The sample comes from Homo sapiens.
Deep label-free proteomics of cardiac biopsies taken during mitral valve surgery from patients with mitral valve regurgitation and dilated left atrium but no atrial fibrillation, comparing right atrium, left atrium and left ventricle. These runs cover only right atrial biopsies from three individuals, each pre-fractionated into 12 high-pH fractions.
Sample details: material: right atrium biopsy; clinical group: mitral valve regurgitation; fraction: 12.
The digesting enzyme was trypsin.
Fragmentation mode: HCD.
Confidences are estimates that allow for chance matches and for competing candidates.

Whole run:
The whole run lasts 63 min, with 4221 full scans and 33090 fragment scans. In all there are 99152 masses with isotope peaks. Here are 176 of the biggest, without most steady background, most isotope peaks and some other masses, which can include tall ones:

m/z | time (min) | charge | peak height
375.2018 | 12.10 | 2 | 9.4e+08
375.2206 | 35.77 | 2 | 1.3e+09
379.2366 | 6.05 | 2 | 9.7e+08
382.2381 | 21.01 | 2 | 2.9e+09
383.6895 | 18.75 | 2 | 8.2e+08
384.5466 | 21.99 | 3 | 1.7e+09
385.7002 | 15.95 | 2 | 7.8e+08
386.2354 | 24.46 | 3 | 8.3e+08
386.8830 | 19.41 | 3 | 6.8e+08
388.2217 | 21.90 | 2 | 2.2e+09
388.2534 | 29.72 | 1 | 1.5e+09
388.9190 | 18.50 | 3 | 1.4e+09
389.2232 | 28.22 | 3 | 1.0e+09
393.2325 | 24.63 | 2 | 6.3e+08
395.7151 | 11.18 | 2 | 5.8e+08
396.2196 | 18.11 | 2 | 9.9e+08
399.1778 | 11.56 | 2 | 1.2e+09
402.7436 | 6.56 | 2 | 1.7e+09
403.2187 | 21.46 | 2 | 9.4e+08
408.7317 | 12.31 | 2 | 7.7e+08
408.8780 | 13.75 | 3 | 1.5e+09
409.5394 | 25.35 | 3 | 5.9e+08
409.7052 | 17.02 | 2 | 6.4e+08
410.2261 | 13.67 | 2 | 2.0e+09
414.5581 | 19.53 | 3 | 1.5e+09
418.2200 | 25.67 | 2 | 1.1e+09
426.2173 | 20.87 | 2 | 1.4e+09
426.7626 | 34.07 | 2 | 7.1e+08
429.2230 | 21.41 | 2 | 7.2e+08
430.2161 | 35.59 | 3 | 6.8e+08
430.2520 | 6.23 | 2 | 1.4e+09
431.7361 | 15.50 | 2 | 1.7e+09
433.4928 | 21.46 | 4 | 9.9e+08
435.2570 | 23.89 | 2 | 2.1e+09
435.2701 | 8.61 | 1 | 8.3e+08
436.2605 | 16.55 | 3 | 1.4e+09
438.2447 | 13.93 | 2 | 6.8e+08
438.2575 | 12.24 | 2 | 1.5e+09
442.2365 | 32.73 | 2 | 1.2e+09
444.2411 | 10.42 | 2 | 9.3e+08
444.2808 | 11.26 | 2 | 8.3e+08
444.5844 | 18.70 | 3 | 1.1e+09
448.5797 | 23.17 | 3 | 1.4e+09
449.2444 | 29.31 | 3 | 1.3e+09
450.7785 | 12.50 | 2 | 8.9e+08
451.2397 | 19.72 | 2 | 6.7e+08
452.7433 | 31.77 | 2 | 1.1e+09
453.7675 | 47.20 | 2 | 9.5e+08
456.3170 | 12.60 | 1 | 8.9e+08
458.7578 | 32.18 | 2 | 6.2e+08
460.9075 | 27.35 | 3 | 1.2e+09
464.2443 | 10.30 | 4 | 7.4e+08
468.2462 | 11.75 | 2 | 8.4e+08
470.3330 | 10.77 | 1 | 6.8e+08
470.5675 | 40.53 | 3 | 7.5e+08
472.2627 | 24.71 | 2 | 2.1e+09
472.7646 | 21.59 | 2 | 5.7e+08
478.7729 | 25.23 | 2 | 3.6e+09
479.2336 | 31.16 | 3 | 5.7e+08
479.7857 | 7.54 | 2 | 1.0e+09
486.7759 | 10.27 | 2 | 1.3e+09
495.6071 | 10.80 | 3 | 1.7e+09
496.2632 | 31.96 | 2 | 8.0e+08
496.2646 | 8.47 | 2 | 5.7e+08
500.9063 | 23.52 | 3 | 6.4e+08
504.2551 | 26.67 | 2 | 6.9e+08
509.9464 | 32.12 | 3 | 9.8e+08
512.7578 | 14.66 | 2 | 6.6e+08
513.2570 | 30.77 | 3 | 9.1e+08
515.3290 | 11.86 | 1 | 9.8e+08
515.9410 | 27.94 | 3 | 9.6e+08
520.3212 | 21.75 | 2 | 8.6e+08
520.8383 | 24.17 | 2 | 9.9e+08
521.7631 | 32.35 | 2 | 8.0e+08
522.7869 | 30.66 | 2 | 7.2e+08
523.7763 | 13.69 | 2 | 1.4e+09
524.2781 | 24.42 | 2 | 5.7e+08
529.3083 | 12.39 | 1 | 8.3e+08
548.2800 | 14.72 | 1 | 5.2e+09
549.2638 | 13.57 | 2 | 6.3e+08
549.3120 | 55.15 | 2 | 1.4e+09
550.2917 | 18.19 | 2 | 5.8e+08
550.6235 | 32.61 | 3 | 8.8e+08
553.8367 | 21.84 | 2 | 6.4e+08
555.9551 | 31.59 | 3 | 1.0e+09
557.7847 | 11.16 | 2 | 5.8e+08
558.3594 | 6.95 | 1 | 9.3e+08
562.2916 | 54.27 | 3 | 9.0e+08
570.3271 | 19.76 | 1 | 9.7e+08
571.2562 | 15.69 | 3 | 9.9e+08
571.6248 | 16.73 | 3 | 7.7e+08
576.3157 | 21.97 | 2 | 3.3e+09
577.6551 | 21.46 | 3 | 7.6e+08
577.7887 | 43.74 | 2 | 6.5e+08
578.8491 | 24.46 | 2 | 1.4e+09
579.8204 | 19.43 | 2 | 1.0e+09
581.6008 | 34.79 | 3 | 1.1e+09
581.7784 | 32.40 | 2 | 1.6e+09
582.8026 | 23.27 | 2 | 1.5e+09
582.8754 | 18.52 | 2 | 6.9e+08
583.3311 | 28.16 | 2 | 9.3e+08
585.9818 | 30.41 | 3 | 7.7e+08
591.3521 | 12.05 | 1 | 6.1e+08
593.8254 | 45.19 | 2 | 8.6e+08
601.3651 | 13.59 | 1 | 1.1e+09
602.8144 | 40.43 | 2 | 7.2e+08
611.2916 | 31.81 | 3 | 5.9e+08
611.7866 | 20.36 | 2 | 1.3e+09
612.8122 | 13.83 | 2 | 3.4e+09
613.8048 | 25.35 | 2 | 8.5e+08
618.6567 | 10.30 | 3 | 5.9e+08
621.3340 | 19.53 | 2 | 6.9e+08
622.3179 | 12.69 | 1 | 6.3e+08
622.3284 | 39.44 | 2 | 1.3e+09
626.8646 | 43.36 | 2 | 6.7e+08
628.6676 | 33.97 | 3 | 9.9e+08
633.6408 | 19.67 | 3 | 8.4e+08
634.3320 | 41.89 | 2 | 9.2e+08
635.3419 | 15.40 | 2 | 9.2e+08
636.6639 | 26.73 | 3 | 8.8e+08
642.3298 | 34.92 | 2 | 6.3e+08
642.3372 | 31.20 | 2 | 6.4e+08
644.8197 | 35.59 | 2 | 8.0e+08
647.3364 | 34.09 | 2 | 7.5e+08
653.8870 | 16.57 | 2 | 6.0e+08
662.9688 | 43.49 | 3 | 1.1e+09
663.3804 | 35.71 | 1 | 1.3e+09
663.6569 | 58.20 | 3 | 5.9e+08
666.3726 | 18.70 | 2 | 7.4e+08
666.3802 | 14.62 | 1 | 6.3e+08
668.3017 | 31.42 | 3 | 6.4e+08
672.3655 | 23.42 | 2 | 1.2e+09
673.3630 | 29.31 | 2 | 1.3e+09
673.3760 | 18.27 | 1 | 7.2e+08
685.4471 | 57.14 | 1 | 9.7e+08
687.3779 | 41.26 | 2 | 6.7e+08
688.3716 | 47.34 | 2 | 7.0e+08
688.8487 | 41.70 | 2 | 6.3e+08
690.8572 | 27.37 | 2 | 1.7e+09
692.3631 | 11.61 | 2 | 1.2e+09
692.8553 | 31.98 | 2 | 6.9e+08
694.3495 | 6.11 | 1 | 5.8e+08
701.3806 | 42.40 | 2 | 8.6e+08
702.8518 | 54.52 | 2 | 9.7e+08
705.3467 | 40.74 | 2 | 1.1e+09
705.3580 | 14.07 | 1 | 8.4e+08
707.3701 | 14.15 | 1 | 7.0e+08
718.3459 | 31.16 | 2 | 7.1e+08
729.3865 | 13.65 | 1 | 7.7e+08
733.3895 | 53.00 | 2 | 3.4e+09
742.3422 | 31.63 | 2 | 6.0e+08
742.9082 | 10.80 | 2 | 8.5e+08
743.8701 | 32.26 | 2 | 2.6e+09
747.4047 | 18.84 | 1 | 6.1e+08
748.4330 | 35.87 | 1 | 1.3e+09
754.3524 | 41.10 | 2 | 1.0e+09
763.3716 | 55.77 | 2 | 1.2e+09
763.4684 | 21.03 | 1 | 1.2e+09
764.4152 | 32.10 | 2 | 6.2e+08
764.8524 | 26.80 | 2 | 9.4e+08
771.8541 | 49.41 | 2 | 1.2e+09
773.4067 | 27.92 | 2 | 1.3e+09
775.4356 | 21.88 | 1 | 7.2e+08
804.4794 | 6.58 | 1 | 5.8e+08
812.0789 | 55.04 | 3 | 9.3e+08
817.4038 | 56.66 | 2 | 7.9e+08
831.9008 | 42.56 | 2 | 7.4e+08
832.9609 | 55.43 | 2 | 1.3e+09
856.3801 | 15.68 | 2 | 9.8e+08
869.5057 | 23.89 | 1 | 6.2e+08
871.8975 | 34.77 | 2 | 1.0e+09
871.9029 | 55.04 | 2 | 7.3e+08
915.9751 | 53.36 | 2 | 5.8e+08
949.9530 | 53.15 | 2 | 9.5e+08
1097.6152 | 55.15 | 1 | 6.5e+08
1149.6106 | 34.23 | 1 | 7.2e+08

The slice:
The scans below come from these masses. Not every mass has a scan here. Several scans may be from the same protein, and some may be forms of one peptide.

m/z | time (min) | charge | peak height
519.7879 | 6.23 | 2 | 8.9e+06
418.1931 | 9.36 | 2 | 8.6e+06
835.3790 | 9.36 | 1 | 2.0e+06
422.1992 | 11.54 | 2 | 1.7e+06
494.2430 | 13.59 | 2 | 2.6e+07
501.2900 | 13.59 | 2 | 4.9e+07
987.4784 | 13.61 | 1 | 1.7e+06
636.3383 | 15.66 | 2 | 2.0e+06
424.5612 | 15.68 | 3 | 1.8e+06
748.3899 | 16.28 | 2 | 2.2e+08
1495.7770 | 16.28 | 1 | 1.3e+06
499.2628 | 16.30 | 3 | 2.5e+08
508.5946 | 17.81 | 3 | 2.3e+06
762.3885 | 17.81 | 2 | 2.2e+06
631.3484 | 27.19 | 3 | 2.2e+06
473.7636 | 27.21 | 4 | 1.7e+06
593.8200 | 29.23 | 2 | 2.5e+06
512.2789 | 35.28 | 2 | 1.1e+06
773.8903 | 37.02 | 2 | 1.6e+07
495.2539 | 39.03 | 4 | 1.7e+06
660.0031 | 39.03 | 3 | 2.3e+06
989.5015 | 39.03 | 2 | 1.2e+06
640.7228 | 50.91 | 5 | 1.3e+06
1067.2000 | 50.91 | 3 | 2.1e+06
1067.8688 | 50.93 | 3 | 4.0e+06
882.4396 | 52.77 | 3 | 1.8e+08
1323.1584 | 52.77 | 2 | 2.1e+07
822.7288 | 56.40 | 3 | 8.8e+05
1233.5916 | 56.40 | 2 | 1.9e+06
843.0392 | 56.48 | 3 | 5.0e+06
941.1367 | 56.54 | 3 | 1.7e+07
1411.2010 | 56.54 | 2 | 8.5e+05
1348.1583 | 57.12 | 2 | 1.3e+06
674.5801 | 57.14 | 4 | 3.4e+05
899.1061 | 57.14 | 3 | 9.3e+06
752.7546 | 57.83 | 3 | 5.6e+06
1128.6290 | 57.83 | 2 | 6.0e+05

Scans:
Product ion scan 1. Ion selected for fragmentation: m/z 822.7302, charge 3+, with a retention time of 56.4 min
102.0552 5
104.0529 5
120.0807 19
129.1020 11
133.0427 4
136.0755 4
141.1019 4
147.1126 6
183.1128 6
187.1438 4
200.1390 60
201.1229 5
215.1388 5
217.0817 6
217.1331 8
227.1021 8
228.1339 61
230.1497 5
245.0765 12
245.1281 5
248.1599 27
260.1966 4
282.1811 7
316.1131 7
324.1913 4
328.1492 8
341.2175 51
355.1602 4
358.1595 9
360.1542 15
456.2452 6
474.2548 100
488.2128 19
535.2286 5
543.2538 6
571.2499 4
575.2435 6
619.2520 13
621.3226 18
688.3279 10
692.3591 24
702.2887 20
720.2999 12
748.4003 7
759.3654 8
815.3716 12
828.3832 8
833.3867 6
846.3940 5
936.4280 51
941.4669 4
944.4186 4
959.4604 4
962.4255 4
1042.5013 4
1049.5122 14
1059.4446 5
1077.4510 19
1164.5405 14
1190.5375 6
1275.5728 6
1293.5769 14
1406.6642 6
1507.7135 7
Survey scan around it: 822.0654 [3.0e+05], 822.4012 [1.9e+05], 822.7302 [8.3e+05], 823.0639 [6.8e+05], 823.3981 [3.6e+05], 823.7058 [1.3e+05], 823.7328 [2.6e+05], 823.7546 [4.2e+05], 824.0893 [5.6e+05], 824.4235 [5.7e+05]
Suggested sequence: NLIPFDQMTIEDLN[+0.9840]EAFPETK
Confidence in the match: 0.98
Peak assignments: y1 +K 147.11, y2 +T 248.16, y4 +PE 474.25, y5 +F 621.32, y6 +A 692.36, y8 +N[+0.9840]E 936.43, y9 +L 1049.51, y10 +D 1164.54, y11 +E 1293.58, y12 +I 1406.66, y13 +T 1507.71, b2 +NL 228.13, b3 +I 341.22, b8 959.46, y1-18 129.10, y2-18 230.15, y4-18 456.25, y11-18 1275.57, b3-17 324.19, b9-18 1042.50, a2 200.14, int TI-28 187.14, int TI 215.14, int ED-28 217.08, int PF-28 217.13, int PE 227.10, int ED 245.08, int PF 245.13, int N[+0.9840]EA 316.11, int PET 328.15, int IED 358.16, int PFD 360.15, int PFDQ 488.21, int PFDQM 619.25, int PFDQMT 720.30, immonium E 102.06, immonium M 104.05, immonium F 120.08

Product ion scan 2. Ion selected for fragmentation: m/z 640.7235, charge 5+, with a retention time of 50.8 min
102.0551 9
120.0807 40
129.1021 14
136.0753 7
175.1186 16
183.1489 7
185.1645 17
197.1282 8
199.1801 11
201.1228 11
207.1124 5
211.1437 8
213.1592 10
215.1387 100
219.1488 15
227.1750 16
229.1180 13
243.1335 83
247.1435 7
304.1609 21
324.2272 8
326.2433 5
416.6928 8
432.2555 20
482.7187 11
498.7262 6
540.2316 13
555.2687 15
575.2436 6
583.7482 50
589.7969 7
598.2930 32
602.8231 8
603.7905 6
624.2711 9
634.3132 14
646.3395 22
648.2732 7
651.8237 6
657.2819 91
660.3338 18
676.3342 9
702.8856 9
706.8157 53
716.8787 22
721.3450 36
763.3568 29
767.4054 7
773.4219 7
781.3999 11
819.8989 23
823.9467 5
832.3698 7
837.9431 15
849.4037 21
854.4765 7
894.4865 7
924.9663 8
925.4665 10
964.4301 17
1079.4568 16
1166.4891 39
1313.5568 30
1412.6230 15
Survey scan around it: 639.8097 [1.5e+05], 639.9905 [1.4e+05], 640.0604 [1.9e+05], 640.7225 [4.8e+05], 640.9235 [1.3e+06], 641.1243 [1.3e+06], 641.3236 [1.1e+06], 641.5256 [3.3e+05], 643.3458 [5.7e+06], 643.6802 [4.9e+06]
Suggested sequence: LEIDTSAQNKHNPLLIVFSDDQSSDKER
Confidence in the match: 0.99
Peak assignments: y1 +R 175.12, y2 +E 304.16, y3 +K 432.26, y5 +SD 634.31, y6 +S 721.35, y7 +Q 849.40, y8 +D 964.43, y8(2+) 482.72, y9 +D 1079.46, y9(2+) 540.23, y10 +S 1166.49, y10(2+) 583.75, y11 +F 1313.56, y11(2+) 657.28, y12 +V 1412.62, y12(2+) 706.82, y13(2+) +I 763.36, y14(2+) +L 819.90, y16(2+) +PL 924.97, b2 +LE 243.13, b12(2+) 676.33, b14(2+) +PL 781.40, b15(2+) +L 837.94, b16(2+) +I 894.49, y7-17 832.37, y7-17(2+) 416.69, y11-18(2+) 648.27, a2 215.14, int PL-28 183.15, int IV-28 185.16, int LL-28 199.18, int ID-28 201.12, int PL 211.14, int IV 213.16, int VF-28 219.15, int LL 227.18, int ID 229.12, int VF 247.14, int PLL 324.23, int LIV 326.24, immonium E 102.06, immonium F 120.08, y16(2+) M+1 925.47

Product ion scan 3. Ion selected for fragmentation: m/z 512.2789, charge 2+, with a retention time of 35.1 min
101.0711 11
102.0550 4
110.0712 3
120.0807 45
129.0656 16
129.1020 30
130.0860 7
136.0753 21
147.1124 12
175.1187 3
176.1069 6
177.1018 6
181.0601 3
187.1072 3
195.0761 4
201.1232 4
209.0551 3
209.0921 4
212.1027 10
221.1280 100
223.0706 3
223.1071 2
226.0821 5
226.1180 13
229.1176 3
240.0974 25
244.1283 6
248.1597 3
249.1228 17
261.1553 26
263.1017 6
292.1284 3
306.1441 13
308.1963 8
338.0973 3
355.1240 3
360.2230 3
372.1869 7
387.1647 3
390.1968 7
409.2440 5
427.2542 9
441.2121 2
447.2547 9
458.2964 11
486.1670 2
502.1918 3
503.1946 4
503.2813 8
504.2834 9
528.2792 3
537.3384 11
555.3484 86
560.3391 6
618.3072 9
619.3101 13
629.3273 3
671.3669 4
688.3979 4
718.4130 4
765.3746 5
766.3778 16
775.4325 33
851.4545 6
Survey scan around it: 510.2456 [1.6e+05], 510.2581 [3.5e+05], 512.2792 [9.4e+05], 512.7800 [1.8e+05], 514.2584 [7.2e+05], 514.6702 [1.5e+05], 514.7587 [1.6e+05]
Suggested sequence: TFGYPPLTK
Confidence in the match: 0.99
Peak assignments: y1 +K 147.11, y2 +T 248.16, y4 +PL 458.30, y5 +P 555.35, y6 +Y 718.41, y7 +G 775.43, b2 +TF 249.12, b3 +G 306.14, y1-18 129.10, y1-17 130.09, y5-18 537.34, a2 221.13, int PPL 308.20, int PPLT 409.24, immonium F 120.08, immonium Y 136.08

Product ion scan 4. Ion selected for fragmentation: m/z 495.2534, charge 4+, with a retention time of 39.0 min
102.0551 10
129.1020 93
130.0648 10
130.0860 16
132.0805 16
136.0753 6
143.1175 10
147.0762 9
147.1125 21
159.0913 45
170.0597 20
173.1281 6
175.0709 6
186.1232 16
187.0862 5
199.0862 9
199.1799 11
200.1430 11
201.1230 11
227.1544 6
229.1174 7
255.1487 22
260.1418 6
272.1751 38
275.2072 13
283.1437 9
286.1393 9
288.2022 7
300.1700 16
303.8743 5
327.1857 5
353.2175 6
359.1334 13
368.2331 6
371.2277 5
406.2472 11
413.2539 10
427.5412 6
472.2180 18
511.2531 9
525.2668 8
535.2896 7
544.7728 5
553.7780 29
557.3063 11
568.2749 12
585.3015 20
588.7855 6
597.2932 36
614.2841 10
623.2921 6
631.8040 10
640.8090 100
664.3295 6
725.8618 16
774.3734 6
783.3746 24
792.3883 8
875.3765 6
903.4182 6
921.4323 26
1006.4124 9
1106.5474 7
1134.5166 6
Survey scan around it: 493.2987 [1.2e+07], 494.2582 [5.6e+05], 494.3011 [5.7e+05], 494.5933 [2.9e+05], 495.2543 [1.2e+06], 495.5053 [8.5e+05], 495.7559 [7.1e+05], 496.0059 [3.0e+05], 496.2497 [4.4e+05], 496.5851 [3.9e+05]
Suggested sequence: WLLDGISSGKEQEEMKK
Confidence in the match: 0.99
Peak assignments: y1 +K 147.11, y2 +K 275.21, y3 +M 406.25, y4 +E 535.29, y5 +E 664.33, y6 +Q 792.39, y7 +E 921.43, y8(2+) +K 525.27, y9 +G 1106.55, y9(2+) 553.78, y10(2+) +S 597.29, y11(2+) +S 640.81, y11(3+) 427.54, y13(2+) +GI 725.86, y14(2+) +D 783.37, b2 +WL 300.17, b3 +L 413.25, b5 +DG 585.30, y1-18 129.10, y1-17 130.09, y6-18 774.37, y7-18 903.42, y9-18(2+) 544.77, y10-17(2+) 588.79, y11-18(2+) 631.80, a2 272.18, a5 557.31, int SS-28 147.08, int IS-28 173.13, int SS 175.07, int GK 186.12, int IS 201.12, int LD 229.12, int MK 260.14, int LDG 286.14, immonium E 102.06, immonium W 159.09

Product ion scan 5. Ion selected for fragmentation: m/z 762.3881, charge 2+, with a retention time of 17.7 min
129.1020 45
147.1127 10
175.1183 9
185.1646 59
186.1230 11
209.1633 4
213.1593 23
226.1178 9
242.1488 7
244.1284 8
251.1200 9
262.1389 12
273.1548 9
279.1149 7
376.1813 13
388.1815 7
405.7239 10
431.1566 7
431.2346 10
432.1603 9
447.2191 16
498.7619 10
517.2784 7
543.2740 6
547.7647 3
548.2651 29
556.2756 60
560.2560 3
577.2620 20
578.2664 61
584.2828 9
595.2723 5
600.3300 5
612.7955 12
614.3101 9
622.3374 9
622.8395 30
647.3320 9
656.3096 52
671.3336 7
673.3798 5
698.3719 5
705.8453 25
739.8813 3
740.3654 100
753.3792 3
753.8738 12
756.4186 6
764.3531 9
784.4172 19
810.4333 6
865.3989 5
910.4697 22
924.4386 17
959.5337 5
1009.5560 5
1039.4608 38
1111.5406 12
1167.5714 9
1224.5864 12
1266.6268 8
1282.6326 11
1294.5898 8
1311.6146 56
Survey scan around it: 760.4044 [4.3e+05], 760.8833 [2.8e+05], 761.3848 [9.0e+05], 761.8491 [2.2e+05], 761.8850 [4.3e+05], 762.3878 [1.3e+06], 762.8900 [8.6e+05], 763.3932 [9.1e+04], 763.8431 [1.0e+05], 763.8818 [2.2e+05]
Suggested sequence: IVSGKDYNVTANS[+27.9949]K
Confidence in the match: 0.90
Peak assignments: y1 +K 147.11, y2 +S[+27.9949] 262.14, y3 +N 376.18, y4 +A 447.22, y5 +T 548.27, y6 +V 647.33, y8 +YN 924.44, y9 +D 1039.46, y10 +K 1167.57, y10(2+) 584.28, y11 +G 1224.59, y11(2+) 612.80, y12 +S 1311.61, y12(2+) 656.31, y13(2+) +V 705.85, b2 +IV 213.16, b6 600.33, y1-18 129.10, y2-18 244.13, y12-17 1294.59, a2 185.16, prec-18(2+) 753.38, prec-17(2+) 753.87, int GK 186.12, int SGK 273.15, int SGKD 388.18

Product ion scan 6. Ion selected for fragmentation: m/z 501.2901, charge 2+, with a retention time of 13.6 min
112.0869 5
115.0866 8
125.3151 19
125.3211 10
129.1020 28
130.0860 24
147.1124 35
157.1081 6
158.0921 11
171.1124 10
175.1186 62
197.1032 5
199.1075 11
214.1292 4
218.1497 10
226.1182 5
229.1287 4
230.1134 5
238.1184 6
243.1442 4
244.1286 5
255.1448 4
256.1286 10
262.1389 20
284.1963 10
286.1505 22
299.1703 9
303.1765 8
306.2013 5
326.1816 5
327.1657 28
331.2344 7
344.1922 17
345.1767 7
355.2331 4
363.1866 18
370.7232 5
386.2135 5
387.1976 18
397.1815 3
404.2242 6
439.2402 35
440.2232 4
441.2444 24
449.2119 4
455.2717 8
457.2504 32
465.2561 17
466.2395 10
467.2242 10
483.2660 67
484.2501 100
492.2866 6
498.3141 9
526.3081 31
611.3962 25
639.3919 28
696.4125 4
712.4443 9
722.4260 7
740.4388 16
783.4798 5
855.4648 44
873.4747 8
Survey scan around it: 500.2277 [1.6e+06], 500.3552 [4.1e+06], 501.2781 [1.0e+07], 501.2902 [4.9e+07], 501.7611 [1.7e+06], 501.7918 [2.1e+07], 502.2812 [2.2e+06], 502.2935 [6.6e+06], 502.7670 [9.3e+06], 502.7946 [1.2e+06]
Suggested sequence: GRLQAITDK
Confidence in the match: 0.99
Peak assignments: y1 +K 147.11, y2 +D 262.14, y3 +T 363.19, b2 +GR 214.13, b4 +LQ 455.27, b5 +A 526.31, b6 +I 639.39, b7 +T 740.44, b7(2+) 370.72, b8 +D 855.46, y1-18 129.10, y1-17 130.09, y2-18 244.13, y3-18 345.18, y7-17(2+) 386.21, b2-17 197.10, b5-17(2+) 255.14, b7-18 722.43, a5 498.31, a6 611.40, a7 712.44, prec-18(2+) 492.29, immonium R-17 112.09

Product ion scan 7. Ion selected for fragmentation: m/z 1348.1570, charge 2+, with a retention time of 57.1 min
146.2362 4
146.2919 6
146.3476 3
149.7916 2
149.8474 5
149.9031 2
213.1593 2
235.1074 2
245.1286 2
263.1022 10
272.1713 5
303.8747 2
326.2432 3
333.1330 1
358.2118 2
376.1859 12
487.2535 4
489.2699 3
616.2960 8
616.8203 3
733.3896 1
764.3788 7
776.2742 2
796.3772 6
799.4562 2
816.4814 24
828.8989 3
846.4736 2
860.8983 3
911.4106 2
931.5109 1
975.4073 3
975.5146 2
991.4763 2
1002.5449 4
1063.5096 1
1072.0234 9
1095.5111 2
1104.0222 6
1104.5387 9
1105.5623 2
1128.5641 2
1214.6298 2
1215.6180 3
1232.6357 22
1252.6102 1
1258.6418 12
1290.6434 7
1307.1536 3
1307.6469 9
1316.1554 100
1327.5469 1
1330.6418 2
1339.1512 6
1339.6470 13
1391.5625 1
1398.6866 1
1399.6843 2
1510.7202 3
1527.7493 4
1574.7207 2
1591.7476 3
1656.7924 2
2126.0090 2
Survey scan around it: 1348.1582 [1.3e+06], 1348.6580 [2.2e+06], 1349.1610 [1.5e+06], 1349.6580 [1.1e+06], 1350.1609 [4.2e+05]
Suggested sequence: DFLLPFLEEPM[+15.9949]DTEADLQFRPR
Confidence in the match: 0.99
Peak assignments: y2 +PR 272.17, y6 816.48, y7 +D 931.51, y8 +A 1002.54, y10 +TE 1232.64, y13 +PM[+15.9949]D 1591.75, y13(2+) 796.38, y14(2+) +E 860.90, y18(2+) 1104.02, y21(2+) +FLL 1290.64, b2 +DF 263.10, b3 +L 376.19, b4 +L 489.27, b6 +PF 733.39, b7 +L 846.47, b8 +E 975.51, y6-17 799.46, y10-18 1214.63, y10-17 1215.62, y13-64 1527.75, y13-17 1574.72, y13-64(2+) 764.38, y14-64 1656.79, y14-64(2+) 828.90, y18-64(2+) 1072.02, y18-17(2+) 1095.51, y21-64(2+) 1258.64, b11-18 1330.64, a2 235.11, prec-64(2+) 1316.16, prec-18(2+) 1339.15, prec-17(2+) 1339.65, int LPF 358.21, int PFLE 487.25, int PFLEE 616.30

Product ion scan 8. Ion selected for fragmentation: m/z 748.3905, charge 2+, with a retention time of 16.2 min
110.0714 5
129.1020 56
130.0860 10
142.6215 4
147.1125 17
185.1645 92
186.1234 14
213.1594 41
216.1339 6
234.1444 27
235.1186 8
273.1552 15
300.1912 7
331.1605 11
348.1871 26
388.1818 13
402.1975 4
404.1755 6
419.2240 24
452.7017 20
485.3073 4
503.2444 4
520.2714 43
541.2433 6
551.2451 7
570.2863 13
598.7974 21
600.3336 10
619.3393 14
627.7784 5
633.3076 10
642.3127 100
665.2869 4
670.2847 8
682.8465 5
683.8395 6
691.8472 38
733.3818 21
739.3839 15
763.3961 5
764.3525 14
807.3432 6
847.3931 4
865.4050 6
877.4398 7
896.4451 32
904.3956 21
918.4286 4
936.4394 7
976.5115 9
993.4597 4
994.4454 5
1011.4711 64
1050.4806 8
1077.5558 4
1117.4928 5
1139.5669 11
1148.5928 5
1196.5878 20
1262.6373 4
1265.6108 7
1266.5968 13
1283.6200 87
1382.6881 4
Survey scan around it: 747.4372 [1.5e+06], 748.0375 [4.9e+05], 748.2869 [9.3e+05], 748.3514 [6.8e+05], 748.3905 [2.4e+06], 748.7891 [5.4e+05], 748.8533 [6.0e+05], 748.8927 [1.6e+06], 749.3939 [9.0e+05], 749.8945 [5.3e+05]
Against scan 5, the neutral mass is about 28.00 Da lighter. The peaks in common include scan 5's b2, b6 and y1. Shifted by that mass: that scan's y2 to 234.14, y3 to 348.19, y4 to 419.22, y5 to 520.27, y6 to 619.34.
Suggested sequence: IVSGKDYNVTANSK
Confidence in the match: 0.99
Peak assignments: y1 +K 147.11, y2 +S 234.14, y3 +N 348.19, y4 +A 419.22, y5 +T 520.27, y6 +V 619.34, y7 +N 733.38, y8 +Y 896.45, y9 +D 1011.47, y10 +K 1139.57, y10(2+) 570.29, y11 +G 1196.59, y11(2+) 598.80, y12 +S 1283.62, y12(2+) 642.31, y13 +V 1382.69, y13(2+) 691.85, b2 +IV 213.16, b3 +S 300.19, b5 +GK 485.31, b6 +D 600.33, b7 +Y 763.40, b8 +N 877.44, b9 +V 976.51, b10 +T 1077.56, b11 +A 1148.59, b12 +N 1262.64, y1-18 129.10, y1-17 130.09, y2-18 216.13, y3-17 331.16, y4-17 402.20, y5-17 503.24, y9-18 993.46, y9-17 994.45, y12-18 1265.61, y12-17 1266.60, y12-18(2+) 633.31, y13-18(2+) 682.85, a2 185.16, prec-18(2+) 739.38, int GK 186.12, int SGK 273.16, int SGKD 388.18

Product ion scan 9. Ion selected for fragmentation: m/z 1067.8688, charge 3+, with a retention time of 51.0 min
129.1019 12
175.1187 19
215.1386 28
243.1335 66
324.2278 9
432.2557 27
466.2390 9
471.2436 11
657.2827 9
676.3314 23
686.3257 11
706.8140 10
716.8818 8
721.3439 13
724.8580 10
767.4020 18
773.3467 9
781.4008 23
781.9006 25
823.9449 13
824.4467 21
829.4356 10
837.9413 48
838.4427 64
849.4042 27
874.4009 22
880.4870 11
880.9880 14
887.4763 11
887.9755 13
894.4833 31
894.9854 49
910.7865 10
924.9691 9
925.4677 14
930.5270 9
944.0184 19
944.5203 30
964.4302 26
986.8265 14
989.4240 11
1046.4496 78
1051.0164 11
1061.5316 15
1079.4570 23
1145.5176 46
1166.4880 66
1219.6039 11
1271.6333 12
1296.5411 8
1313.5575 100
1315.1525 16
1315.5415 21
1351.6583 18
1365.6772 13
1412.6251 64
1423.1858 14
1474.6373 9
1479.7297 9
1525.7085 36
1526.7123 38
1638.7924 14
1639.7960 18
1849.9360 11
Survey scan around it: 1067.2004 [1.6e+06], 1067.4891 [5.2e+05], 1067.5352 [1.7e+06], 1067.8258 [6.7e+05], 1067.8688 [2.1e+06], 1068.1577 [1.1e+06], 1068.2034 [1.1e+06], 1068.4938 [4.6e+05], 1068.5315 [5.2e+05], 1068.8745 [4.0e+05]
Suggested sequence: LEIDTSAQNKHNPLLIVFSDDQSSDKER selected as M+2
Confidence in the match: 0.99
Peak assignments: y1 +R 175.12, y3 +KE 432.26, y6 +SSD 721.34, y7 +Q 849.40, y8 +D 964.43, y9 +D 1079.46, y10 +S 1166.49, y11 +F 1313.56, y11(2+) 657.28, y12 +V 1412.63, y12(2+) 706.81, y13 +I 1525.71, y14 +L 1638.79, y16(2+) +PL 924.97, b2 +LE 243.13, b4 +ID 471.24, b12 1351.66, b12(2+) 676.33, b13(2+) +P 724.86, b14(2+) +L 781.40, b15(2+) +L 837.94, b16(2+) +I 894.48, b17(2+) +V 944.02, y11-17 1296.54, b11-18 1219.60, b15-17(2+) 829.44, a2 215.14, prec-17(3+) 1061.53, int PLL 324.23, b14(2+) M+1 781.90, b15(2+) M+1 838.44, b16(2+) M+1 894.99, y16(2+) M+1 925.47, b17(2+) M+1 944.52, y13 M+1 1526.71, y14 M+1 1639.80

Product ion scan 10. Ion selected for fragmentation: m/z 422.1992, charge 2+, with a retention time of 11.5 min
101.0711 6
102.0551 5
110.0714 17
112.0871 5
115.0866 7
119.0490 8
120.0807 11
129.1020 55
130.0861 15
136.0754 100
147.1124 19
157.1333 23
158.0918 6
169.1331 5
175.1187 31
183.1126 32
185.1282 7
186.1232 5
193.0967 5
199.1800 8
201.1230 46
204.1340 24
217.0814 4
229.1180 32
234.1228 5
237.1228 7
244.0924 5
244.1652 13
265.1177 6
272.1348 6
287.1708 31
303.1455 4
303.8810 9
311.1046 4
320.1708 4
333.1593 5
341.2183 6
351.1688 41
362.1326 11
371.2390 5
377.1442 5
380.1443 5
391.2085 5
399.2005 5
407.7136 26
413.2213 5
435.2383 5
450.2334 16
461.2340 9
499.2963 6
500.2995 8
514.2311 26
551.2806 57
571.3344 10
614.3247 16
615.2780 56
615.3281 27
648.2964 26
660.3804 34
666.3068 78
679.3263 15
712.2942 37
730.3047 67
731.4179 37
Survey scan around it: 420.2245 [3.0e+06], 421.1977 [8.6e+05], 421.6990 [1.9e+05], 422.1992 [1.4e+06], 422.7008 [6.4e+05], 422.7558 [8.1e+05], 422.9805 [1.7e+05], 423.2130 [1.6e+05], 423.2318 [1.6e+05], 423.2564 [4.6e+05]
Suggested sequence: LDTYM[+15.9949]GK
Confidence in the match: 0.99
Peak assignments: y1 +K 147.11, y2 +G 204.13, y3 +M[+15.9949] 351.17, y4 +Y 514.23, y5 +T 615.28, y6 +D 730.30, b2 +LD 229.12, y1-18 129.10, y1-17 130.09, y2-18 186.12, y3-64 287.17, y3-18 333.16, y4-64 450.23, y5-64 551.28, y6-64 666.31, y6-18 712.29, a2 201.12, int DTY-18 362.13, int DTY 380.14, immonium Y 136.08

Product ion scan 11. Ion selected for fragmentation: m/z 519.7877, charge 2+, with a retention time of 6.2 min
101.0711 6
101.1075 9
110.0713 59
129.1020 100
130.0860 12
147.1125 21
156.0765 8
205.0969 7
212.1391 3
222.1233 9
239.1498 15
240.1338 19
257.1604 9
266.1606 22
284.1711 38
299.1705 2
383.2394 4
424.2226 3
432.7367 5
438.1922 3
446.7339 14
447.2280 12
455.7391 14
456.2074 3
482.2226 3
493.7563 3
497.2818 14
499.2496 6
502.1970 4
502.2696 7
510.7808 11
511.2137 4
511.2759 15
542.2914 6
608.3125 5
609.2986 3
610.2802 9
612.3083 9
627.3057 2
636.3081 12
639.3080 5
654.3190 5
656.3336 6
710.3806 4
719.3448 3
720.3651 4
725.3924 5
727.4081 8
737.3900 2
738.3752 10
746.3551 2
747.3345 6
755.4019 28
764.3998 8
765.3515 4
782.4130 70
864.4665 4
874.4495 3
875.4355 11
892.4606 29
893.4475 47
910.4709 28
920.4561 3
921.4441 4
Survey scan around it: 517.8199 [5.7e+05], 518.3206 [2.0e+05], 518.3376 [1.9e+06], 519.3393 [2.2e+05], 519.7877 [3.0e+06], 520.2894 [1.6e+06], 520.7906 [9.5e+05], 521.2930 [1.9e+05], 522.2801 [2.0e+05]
Suggested sequence: KQGLDNVHK
Confidence in the match: 0.99
Peak assignments: y1 +K 147.11, y2 +H 284.17, y3 +V 383.24, y4 +N 497.28, y5 +D 612.31, y6 +L 725.39, y7 +G 782.41, y8 +Q 910.47, y8(2+) 455.74, b2 +KQ 257.16, b5 +GLD 542.29, b6 +N 656.33, b7 +V 755.40, b8 +H 892.46, b8(2+) 446.73, y1-18 129.10, y1-17 130.09, y2-18 266.16, y7-18 764.40, y8-17 893.45, y8-17(2+) 447.23, b2-18 239.15, b2-17 240.13, b6-17 639.31, b7-18 737.39, b7-17 738.38, b8-18 874.45, b8-17 875.44, a1 101.11, a7 727.41, a8 864.47, prec-18(2+) 510.78, prec-17(2+) 511.28, int QGL 299.17, immonium Q 101.07, immonium H 110.07

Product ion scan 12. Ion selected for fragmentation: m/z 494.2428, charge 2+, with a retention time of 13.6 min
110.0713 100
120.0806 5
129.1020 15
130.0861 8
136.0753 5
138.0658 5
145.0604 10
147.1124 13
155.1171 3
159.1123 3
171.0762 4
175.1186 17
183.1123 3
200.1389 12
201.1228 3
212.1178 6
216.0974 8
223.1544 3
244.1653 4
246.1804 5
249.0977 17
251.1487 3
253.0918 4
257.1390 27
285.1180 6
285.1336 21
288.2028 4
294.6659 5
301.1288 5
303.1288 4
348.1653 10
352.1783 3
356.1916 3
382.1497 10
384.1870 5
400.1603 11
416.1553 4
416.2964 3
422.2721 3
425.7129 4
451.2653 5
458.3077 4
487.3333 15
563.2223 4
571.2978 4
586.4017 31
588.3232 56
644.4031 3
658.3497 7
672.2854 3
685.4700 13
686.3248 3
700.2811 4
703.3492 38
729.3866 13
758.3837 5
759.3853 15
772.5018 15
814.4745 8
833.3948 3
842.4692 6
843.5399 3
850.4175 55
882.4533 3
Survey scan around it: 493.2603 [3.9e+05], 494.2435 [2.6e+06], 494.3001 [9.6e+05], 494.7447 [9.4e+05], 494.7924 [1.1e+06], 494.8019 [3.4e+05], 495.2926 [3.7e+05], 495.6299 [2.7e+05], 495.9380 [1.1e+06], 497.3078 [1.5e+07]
Suggested sequence: HFDHYIR
Confidence in the match: 0.99
Peak assignments: y1 +R 175.12, y2 +I 288.20, y3 +Y 451.27, y4 +H 588.32, y4(2+) 294.67, y5 +D 703.35, y5(2+) 352.18, y6 +F 850.42, y6(2+) 425.71, b2 +HF 285.13, b3 +D 400.16, b5 +HY 700.28, y4-17 571.30, y5-17 686.32, y6-17 833.39, b3-18 382.15, a2 257.14, a5 672.29, int DH 253.09, int HY 301.13, int DHY 416.16, int FDHY 563.22, immonium H 110.07, immonium F 120.08, immonium Y 136.08

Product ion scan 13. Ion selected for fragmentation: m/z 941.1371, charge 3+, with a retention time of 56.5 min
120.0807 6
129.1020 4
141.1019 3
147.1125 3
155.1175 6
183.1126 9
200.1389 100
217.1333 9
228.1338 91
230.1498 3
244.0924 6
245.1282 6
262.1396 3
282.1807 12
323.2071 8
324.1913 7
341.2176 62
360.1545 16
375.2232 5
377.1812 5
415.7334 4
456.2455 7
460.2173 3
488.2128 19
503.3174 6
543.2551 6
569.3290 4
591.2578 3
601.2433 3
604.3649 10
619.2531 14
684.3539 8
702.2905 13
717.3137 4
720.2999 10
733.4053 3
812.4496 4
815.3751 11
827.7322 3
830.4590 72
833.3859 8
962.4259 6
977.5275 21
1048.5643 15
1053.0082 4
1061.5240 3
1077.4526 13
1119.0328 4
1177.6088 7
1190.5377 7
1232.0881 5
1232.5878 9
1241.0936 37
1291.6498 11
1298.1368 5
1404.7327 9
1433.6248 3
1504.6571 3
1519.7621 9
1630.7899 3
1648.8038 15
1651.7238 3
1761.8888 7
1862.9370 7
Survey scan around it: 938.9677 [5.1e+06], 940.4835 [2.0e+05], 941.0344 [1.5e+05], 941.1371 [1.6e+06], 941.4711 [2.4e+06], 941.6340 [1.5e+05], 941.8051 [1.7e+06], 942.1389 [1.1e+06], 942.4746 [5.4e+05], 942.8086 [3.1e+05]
Relative to scan 1, the neutral mass is about 355.22 Da heavier. Shared peaks include scan 1's b2, b3 and y1. Shifted by that mass: that scan's y8 to 1291.65 (y11 here), y9 to 1404.73 (y12 here), y10 to 1519.76 (y13 here), y11 to 1648.80 (y14 here), y12 to 1761.89 (y15 here).
Suggested sequence: NLIPFDQMTIEDLNEAFPETKLDK
Confidence in the match: 0.99
Peak assignments: y1 +K 147.11, y2 +D 262.14, y3 +L 375.22, y4 +K 503.32, y5 +T 604.36, y6 +E 733.41, y7 +P 830.46, y7(2+) 415.73, y8 +F 977.53, y9 +A 1048.56, y10 +E 1177.61, y11 +N 1291.65, y12 +L 1404.73, y13 +D 1519.76, y14 +E 1648.80, y15 +I 1761.89, y16 +T 1862.94, y18(2+) +QM 1061.52, y19(2+) +D 1119.03, y21(2+) +PF 1241.09, y21(3+) 827.73, b2 +NL 228.13, b3 +I 341.22, y1-18 129.10, y7-18 812.45, y14-18 1630.79, y18-17(2+) 1053.01, y21-18(2+) 1232.09, y21-17(2+) 1232.59, b3-18 323.21, b3-17 324.19, a2 200.14, int PF-28 217.13, int TK 230.15, int DQ 244.09, int PF 245.13, int PFD 360.15, int PETK 456.25, int PFDQ 488.21, int PETKL 569.33, int PFDQM 619.25, int PETKLD 684.35, int PFDQMT 720.30, immonium F 120.08

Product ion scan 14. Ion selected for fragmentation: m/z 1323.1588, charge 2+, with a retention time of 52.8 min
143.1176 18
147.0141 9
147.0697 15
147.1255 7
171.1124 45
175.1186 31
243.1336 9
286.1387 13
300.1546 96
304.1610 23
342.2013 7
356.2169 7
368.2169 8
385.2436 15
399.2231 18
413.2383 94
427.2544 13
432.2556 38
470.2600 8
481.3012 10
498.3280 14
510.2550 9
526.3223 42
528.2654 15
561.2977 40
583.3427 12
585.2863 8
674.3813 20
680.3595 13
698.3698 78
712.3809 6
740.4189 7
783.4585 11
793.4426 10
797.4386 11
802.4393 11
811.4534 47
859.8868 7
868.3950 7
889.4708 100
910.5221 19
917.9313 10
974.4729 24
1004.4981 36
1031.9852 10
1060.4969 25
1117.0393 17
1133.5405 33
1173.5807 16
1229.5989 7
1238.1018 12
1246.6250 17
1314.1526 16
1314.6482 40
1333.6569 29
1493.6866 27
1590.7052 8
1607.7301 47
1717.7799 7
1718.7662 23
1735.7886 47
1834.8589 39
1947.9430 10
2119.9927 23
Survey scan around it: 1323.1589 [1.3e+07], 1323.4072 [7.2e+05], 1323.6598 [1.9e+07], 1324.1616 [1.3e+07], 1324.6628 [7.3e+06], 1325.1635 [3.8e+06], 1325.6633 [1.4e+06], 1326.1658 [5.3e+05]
Suggested sequence: AVELLGDIVQNC[+57.0215]SLEDSQIEKER
Confidence in the match: 0.99
Peak assignments: y1 +R 175.12, y2 +E 304.16, y3 +K 432.26, y4 +E 561.30, y5 +I 674.38, y6 +Q 802.44, y7 +S 889.47, y8 +D 1004.50, y9 +E 1133.54, y10 +L 1246.63, y11 +S 1333.66, y12 +C[+57.0215] 1493.69, y13 +N 1607.73, y14 +Q 1735.79, y14(2+) 868.40, y15 +V 1834.86, y15(2+) 917.93, y16 +I 1947.94, y16(2+) 974.47, y17(2+) +D 1031.99, y18 +G 2119.99, y18(2+) 1060.50, y19(2+) +L 1117.04, y20(2+) +L 1173.58, y21(2+) +E 1238.10, b2 +AV 171.11, b3 +E 300.15, b4 +L 413.24, b5 +L 526.32, b6 +G 583.34, b7 +D 698.37, b8 +I 811.45, b9 +V 910.52, y10-17 1229.60, y13-17 1590.71, y14-18 1717.78, y14-17 1718.77, y14-17(2+) 859.89, b7-18 680.36, b8-18 793.44, a2 143.12, a4 385.24, a5 498.33, a8 783.46, prec-18(2+) 1314.15, prec-17(2+) 1314.65, int EL 243.13, int LGD 286.14, int VEL 342.20, int ELL 356.22, int LLGD 399.22

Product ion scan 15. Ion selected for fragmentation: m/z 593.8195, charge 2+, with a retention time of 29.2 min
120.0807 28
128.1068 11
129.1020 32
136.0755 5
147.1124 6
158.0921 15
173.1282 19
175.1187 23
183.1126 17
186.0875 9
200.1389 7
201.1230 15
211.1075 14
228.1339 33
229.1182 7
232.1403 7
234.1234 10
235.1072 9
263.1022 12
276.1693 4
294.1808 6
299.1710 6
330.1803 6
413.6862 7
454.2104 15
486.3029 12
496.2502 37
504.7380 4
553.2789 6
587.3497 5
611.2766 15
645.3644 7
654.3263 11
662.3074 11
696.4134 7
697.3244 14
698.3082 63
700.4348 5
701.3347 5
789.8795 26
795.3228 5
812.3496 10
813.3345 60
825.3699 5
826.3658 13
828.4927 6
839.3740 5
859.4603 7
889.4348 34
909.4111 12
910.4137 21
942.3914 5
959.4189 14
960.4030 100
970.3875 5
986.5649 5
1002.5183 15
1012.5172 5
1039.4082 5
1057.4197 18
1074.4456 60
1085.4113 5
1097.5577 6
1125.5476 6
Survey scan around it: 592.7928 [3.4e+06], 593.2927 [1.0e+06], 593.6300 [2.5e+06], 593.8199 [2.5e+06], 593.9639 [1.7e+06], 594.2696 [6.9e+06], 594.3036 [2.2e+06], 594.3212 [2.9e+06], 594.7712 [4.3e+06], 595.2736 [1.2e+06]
Suggested sequence: [-17.0265]-QFSQARPLTR
Confidence in the match: 0.90
Peak assignments: y1 +R 175.12, y2 +T 276.17, y4 +PL 486.30, b6 701.33, b9 +PLT 1012.52, y1-17 158.09, y6-17 696.41, immonium F 120.08

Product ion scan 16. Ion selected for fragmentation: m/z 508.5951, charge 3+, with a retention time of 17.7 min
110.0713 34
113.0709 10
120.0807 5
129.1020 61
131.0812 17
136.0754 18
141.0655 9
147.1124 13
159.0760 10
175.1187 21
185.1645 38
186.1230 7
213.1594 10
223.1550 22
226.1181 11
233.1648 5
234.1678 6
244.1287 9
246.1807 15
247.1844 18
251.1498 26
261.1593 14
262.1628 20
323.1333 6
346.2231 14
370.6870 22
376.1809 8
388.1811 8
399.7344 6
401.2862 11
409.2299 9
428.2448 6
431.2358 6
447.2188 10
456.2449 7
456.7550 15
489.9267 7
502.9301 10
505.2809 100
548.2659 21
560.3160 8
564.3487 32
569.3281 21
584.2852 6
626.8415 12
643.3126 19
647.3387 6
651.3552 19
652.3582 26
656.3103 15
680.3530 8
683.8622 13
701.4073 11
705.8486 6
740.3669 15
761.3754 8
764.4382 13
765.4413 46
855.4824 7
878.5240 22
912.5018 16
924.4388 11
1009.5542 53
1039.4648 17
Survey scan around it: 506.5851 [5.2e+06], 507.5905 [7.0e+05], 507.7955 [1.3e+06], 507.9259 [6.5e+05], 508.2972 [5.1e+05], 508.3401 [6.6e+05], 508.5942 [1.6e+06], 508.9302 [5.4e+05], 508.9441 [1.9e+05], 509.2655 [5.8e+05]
Same neutral mass as scan 5, at another charge and at about the same time. Recurring here: that scan's y4, y5, y6, y8, y9, y10(2+), y12(2+) and y13(2+).
Suggested sequence: IVSGKDYNVTANS[+27.9949]K
Confidence in the match: 0.90
Peak assignments: y1 +K 147.11, y3 +NS[+27.9949] 376.18, y4 +A 447.22, y5 +T 548.27, y6 +V 647.34, y7 +N 761.38, y8 +Y 924.44, y9 +D 1039.46, y10(2+) +K 584.29, y12(2+) +SG 656.31, y13(2+) +V 705.85, b2 +IV 213.16, y1-18 129.10, y2-18 244.13, a2 185.16, immonium Y 136.08

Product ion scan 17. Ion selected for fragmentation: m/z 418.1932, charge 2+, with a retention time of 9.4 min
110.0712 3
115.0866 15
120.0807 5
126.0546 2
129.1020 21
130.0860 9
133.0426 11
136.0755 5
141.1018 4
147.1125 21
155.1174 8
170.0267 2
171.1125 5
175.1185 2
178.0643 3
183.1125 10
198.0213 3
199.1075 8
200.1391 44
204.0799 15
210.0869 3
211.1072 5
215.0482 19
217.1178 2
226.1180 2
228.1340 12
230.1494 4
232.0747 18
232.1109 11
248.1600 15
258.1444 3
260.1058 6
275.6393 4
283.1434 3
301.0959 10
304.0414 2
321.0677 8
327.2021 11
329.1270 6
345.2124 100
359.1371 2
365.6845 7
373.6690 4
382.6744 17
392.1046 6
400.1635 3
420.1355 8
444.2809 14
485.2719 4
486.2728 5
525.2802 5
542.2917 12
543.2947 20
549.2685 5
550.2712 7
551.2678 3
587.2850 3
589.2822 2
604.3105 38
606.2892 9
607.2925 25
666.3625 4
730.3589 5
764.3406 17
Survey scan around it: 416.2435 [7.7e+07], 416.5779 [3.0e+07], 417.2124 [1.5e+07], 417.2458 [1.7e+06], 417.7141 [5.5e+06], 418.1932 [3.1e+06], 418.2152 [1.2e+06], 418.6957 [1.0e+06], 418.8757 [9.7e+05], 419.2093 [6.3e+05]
Suggested sequence: AC[+57.0215]C[+57.0215]VPTK
Confidence in the match: 0.99
Peak assignments: y1 +K 147.11, y2 +T 248.16, y3 +P 345.21, y4 +V 444.28, y5 +C[+57.0215] 604.31, y6 +C[+57.0215] 764.34, y6(2+) 382.67, b2 +AC[+57.0215] 232.07, b3 +C[+57.0215] 392.10, y1-18 129.10, y1-17 130.09, y2-18 230.15, y3-18 327.20, y5-17 587.29, y6-18(2+) 373.67, a2 204.08, int PT-28 171.11, int PT 199.11, int C[+57.0215]V-28 232.11, int C[+57.0215]V 260.11, int C[+57.0215]C[+57.0215] 321.07, int C[+57.0215]C[+57.0215]V 420.14, immonium C(cam) 133.04

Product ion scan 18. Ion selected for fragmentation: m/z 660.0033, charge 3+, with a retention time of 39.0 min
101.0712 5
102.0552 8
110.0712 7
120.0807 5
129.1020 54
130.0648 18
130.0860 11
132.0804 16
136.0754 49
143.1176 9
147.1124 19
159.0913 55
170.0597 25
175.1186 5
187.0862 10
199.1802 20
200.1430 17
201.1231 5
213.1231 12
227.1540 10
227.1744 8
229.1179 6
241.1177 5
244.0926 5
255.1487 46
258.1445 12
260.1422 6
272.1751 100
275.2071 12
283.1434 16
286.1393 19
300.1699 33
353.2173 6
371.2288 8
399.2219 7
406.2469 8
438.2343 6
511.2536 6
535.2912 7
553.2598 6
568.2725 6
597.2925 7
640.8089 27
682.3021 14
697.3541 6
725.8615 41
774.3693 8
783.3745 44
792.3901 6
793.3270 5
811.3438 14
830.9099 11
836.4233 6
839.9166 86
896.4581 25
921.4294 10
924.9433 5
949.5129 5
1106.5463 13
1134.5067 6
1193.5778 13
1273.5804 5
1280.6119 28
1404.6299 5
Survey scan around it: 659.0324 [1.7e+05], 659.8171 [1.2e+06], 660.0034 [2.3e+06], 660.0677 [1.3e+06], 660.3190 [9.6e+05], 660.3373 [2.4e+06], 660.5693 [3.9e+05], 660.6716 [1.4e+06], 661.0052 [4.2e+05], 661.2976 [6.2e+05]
Same neutral mass as scan 4, in a different charge state and at about the same time. Recurring here: scan 4's y4, y6, y7, y9, y10(2+), y11(2+), y13(2+) and y14(2+).
Suggested sequence: WLLDGISSGKEQEEMKK
Confidence in the match: 0.99
Peak assignments: y1 +K 147.11, y2 +K 275.21, y3 +M 406.25, y4 +E 535.29, y6 +QE 792.39, y7 +E 921.43, y9 +GK 1106.55, y10 +S 1193.58, y10(2+) 597.29, y11 +S 1280.61, y11(2+) 640.81, y12(2+) +I 697.35, y13(2+) +G 725.86, y14(2+) +D 783.37, y15(2+) +L 839.92, y16(2+) +L 896.46, b2 +WL 300.17, y1-18 129.10, y1-17 130.09, y15-18(2+) 830.91, a2 272.18, int LL-28 199.18, int IS 201.12, int LL 227.17, int LD 229.12, int KE 258.14, int MK 260.14, int LDG 286.14, int LLDG 399.22, immonium Q 101.07, immonium E 102.06, immonium W 159.09

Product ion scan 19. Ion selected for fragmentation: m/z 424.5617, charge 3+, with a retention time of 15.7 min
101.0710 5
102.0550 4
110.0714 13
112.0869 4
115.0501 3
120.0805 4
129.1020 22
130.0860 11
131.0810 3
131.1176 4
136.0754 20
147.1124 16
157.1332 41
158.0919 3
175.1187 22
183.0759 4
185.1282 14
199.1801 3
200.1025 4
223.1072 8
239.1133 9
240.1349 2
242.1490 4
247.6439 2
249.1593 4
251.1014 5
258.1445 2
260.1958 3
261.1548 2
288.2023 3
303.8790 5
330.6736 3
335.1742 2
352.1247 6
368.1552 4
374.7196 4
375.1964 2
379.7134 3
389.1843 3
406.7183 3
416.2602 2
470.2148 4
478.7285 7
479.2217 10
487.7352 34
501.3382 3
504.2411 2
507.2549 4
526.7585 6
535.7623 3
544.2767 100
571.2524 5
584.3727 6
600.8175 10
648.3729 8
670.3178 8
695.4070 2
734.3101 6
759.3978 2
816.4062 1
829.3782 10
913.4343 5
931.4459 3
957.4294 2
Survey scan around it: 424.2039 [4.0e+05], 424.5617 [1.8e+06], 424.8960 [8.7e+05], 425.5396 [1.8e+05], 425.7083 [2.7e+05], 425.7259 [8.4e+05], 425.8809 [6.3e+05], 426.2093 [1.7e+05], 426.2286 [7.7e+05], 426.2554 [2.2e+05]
Suggested sequence: ALLQGEREAER
Confidence in the match: 0.99
Peak assignments: y1 +R 175.12, y3 +AE 375.20, y4 +E 504.24, y5(2+) +R 330.67, y8(2+) +QGE 487.74, y9(2+) +L 544.28, y10(2+) +L 600.82, b2 +AL 185.13, y1-17 158.09, y7-17 829.38, y8-17 957.43, y8-18(2+) 478.73, y8-17(2+) 479.22, y9-17(2+) 535.76, a2 157.13, int LQ 242.15, immonium Q 101.07, immonium E 102.06, immonium R-17 112.09

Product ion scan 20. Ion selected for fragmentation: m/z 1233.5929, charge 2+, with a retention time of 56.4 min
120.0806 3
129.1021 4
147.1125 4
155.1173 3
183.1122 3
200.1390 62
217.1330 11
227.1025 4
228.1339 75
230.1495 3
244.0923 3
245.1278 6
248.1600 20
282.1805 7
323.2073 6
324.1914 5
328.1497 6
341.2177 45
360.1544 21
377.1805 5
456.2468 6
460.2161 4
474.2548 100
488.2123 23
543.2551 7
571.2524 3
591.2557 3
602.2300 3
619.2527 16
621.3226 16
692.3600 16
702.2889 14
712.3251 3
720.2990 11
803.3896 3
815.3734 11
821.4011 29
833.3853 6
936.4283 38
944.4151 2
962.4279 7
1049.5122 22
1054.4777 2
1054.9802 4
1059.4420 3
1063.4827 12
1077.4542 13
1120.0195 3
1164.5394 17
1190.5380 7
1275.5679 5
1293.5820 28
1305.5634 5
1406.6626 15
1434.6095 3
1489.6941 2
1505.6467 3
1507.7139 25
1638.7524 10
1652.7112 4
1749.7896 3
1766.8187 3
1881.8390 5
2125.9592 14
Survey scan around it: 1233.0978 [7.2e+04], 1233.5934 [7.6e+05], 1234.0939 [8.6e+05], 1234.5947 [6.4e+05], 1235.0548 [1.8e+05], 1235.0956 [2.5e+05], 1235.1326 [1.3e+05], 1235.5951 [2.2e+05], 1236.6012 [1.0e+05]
Same neutral mass as scan 1, in a different charge state and at about the same time. Shared peaks include that scan's y5, y6, y8, y9, y10, y11, y12 and y13.
Suggested sequence: NLIPFDQMTIEDLN[+0.9840]EAFPETK
Confidence in the match: 0.99
Peak assignments: y1 +K 147.11, y2 +T 248.16, y4 +PE 474.25, y5 +F 621.32, y6 +A 692.36, y7 +E 821.40, y8 +N[+0.9840] 936.43, y9 +L 1049.51, y10 +D 1164.54, y11 +E 1293.58, y12 +I 1406.66, y13 +T 1507.71, y14 +M 1638.75, y15 +Q 1766.82, y16 +D 1881.84, y18 +PF 2125.96, y18(2+) 1063.48, y19(2+) +I 1120.02, b2 +NL 228.13, b3 +I 341.22, y1-18 129.10, y2-18 230.15, y4-18 456.25, y7-18 803.39, y11-18 1275.57, y13-18 1489.69, y15-17 1749.79, y18-18(2+) 1054.48, b3-18 323.21, b3-17 324.19, a2 200.14, int PF-28 217.13, int PE 227.10, int DQ 244.09, int PF 245.13, int PET 328.15, int PFD 360.15, int PFDQ 488.21, int PFDQM 619.25, int PFDQMT 720.30, immonium F 120.08, y18-18(2+) M+1 1054.98

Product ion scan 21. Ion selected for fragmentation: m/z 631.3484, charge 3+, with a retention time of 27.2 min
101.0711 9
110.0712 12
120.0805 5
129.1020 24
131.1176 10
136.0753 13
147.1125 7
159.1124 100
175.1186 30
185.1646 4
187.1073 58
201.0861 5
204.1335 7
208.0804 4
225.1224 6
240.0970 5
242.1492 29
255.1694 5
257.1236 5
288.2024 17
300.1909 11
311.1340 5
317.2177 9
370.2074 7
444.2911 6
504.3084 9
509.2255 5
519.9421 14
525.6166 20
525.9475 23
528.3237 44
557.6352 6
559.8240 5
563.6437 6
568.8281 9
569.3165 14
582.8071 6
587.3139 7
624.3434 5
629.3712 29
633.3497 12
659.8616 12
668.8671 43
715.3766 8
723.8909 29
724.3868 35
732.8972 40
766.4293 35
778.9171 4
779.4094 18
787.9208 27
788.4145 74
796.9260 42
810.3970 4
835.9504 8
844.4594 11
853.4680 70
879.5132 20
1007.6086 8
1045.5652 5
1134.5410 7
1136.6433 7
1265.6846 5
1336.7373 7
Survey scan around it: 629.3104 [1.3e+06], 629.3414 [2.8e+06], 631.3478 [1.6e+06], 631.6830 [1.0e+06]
Suggested sequence: SVIQQAEEKLHTPQKR
Confidence in the match: 0.99
Peak assignments: y1 +R 175.12, y4 +PQK 528.32, y5 +T 629.37, y6 +H 766.43, y7 +L 879.51, y8 +K 1007.61, y8(2+) 504.31, y9 +E 1136.64, y9(2+) 568.83, y10 +E 1265.68, y10(2+) 633.35, y11 +A 1336.74, y11(2+) 668.87, y12(2+) +Q 732.90, y13(2+) +Q 796.93, y14(2+) +I 853.47, y14(3+) 569.32, b2 +SV 187.11, b3 +I 300.19, y9-18(2+) 559.82, y10-18(2+) 624.34, y11-18(2+) 659.86, y12-18(2+) 723.89, y12-17(2+) 724.39, y13-18(2+) 787.92, y13-17(2+) 788.41, y14-18(2+) 844.46, a2 159.11, int AE 201.09, int IQ 242.15, int QQ 257.12, int IQQ 370.21, immonium Q 101.07, immonium H 110.07

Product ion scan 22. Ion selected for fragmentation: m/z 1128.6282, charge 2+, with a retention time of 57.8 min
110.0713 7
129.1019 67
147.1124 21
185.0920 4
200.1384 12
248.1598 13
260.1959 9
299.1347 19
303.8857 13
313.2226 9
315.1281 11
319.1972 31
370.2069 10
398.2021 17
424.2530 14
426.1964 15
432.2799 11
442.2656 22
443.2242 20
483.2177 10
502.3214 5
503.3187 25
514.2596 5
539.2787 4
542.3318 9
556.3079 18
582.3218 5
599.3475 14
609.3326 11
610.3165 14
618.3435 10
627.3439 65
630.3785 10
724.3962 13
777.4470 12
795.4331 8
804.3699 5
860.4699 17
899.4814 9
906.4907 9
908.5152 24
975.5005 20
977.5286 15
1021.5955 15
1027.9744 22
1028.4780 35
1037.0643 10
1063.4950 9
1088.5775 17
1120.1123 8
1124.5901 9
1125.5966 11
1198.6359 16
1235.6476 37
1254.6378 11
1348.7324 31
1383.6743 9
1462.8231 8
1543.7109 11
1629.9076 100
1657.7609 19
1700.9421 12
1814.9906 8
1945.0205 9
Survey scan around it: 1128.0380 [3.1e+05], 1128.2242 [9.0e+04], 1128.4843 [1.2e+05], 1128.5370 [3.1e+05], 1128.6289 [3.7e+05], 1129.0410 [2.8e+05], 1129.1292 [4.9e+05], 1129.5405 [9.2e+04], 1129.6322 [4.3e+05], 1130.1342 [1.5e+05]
Suggested sequence: LAKENAPAIIFIDEIDAIATK
Confidence in the match: 0.99
Peak assignments: y1 +K 147.11, y2 +T 248.16, y3 +A 319.20, y4 +I 432.28, y5 +A 503.32, y6 +D 618.34, y8 +EI 860.47, y9 +D 975.50, y10 +I 1088.58, y11 +F 1235.65, y12 +I 1348.73, y15 +PAI 1629.91, y16 +A 1700.94, y17 +N 1814.99, b3 +LAK 313.22, b4 +E 442.27, b5 +N 556.31, b6 +A 627.34, b7 +P 724.40, b8 +A 795.43, b9 +I 908.52, b10 +I 1021.60, y1-18 129.10, y17-17(2+) 899.48, b4-18 424.25, b5-17 539.28, b6-18 609.33, b6-17 610.32, a6 599.35, prec-17(2+) 1120.11, int AK 200.14, int ENA 315.13, int AKEN 443.22, int PAIIF 542.33

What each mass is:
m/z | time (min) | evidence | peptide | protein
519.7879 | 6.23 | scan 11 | KQGLDNVHK | KLC1
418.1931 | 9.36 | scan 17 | AC[+57.0215]C[+57.0215]VPTK | BMP10 (or a close relative)
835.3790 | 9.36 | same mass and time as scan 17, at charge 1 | AC[+57.0215]C[+57.0215]VPTK | BMP10 (or a close relative)
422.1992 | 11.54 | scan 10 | LDTYM[+15.9949]GK | SKIC3
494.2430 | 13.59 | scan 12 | HFDHYIR | KYAT1
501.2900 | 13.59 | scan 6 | GRLQAITDK | PALMD
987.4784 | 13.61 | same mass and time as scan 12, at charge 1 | HFDHYIR | KYAT1
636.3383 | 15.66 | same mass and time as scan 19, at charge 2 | ALLQGEREAER | PHLDB1
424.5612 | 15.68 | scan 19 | ALLQGEREAER | PHLDB1
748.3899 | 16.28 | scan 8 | IVSGKDYNVTANSK | LDHA
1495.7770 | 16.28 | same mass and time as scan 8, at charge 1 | IVSGKDYNVTANSK | LDHA
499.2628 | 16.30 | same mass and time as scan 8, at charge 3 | IVSGKDYNVTANSK | LDHA
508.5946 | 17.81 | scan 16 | IVSGKDYNVTANS[+27.9949]K | LDHA
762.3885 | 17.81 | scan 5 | IVSGKDYNVTANS[+27.9949]K | LDHA
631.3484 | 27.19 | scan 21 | SVIQQAEEKLHTPQKR | PALMD
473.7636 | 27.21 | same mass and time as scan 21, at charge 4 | SVIQQAEEKLHTPQKR | PALMD
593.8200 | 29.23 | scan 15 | [-17.0265]-QFSQARPLTR | PHLDB1
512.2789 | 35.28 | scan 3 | TFGYPPLTK | KYAT1
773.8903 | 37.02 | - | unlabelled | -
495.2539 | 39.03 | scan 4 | WLLDGISSGKEQEEMKK | PALMD
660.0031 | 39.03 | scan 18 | WLLDGISSGKEQEEMKK | PALMD
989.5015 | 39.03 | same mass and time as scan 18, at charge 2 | WLLDGISSGKEQEEMKK | PALMD
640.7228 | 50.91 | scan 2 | LEIDTSAQNKHNPLLIVFSDDQSSDKER | BMP10
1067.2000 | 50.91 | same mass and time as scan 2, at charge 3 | LEIDTSAQNKHNPLLIVFSDDQSSDKER | BMP10
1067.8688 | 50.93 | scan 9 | LEIDTSAQNKHNPLLIVFSDDQSSDKER selected as M+2 | BMP10
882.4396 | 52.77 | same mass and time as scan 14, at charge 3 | AVELLGDIVQNC[+57.0215]SLEDSQIEKER | UQCRC1
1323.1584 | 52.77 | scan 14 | AVELLGDIVQNC[+57.0215]SLEDSQIEKER | UQCRC1
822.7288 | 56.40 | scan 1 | NLIPFDQMTIEDLN[+0.9840]EAFPETK | ATP5PD
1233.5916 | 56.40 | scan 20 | NLIPFDQMTIEDLN[+0.9840]EAFPETK | ATP5PD
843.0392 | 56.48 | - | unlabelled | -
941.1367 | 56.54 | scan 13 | NLIPFDQMTIEDLNEAFPETKLDK | ATP5PD
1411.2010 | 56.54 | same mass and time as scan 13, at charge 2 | NLIPFDQMTIEDLNEAFPETKLDK | ATP5PD
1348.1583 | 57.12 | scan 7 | DFLLPFLEEPM[+15.9949]DTEADLQFRPR | PSMD3
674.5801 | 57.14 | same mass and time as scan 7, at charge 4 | DFLLPFLEEPM[+15.9949]DTEADLQFRPR | PSMD3
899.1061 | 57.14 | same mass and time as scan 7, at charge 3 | DFLLPFLEEPM[+15.9949]DTEADLQFRPR | PSMD3
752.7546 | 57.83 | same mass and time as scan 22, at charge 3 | LAKENAPAIIFIDEIDAIATK | PSMC4
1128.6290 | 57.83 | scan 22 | LAKENAPAIIFIDEIDAIATK | PSMC4

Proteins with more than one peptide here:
- Scans 1, 13 and 20: 2 peptides of ATP synthase peripheral stalk subunit d, mitochondrial (ATP5PD, O75947). These scans cover residues 124-147 of its 161 residues.
- Scans 2, 9 and 17: 2 peptides of Bone morphogenetic protein 10 (BMP10, O95393). These scans cover residues 239-266 and 387-393 of its 424 residues. 1 of the peptides could also come from a close relative.
- Scans 3 and 12: 2 peptides of Kynurenine--oxoglutarate transaminase 1 (KYAT1, Q16773). These scans cover residues 66-74 and 392-398 of its 422 residues.
- Scans 4, 6, 18 and 21: 3 peptides of Palmdelphin (PALMD, Q9NP74). These scans cover residues 9-17, 50-66 and 331-346 of its 551 residues.
- Scans 15 and 19: 2 peptides of Pleckstrin homology-like domain family B member 1 (PHLDB1, Q86UU1). These scans cover residues 753-763 and 1215-1224 of its 1377 residues.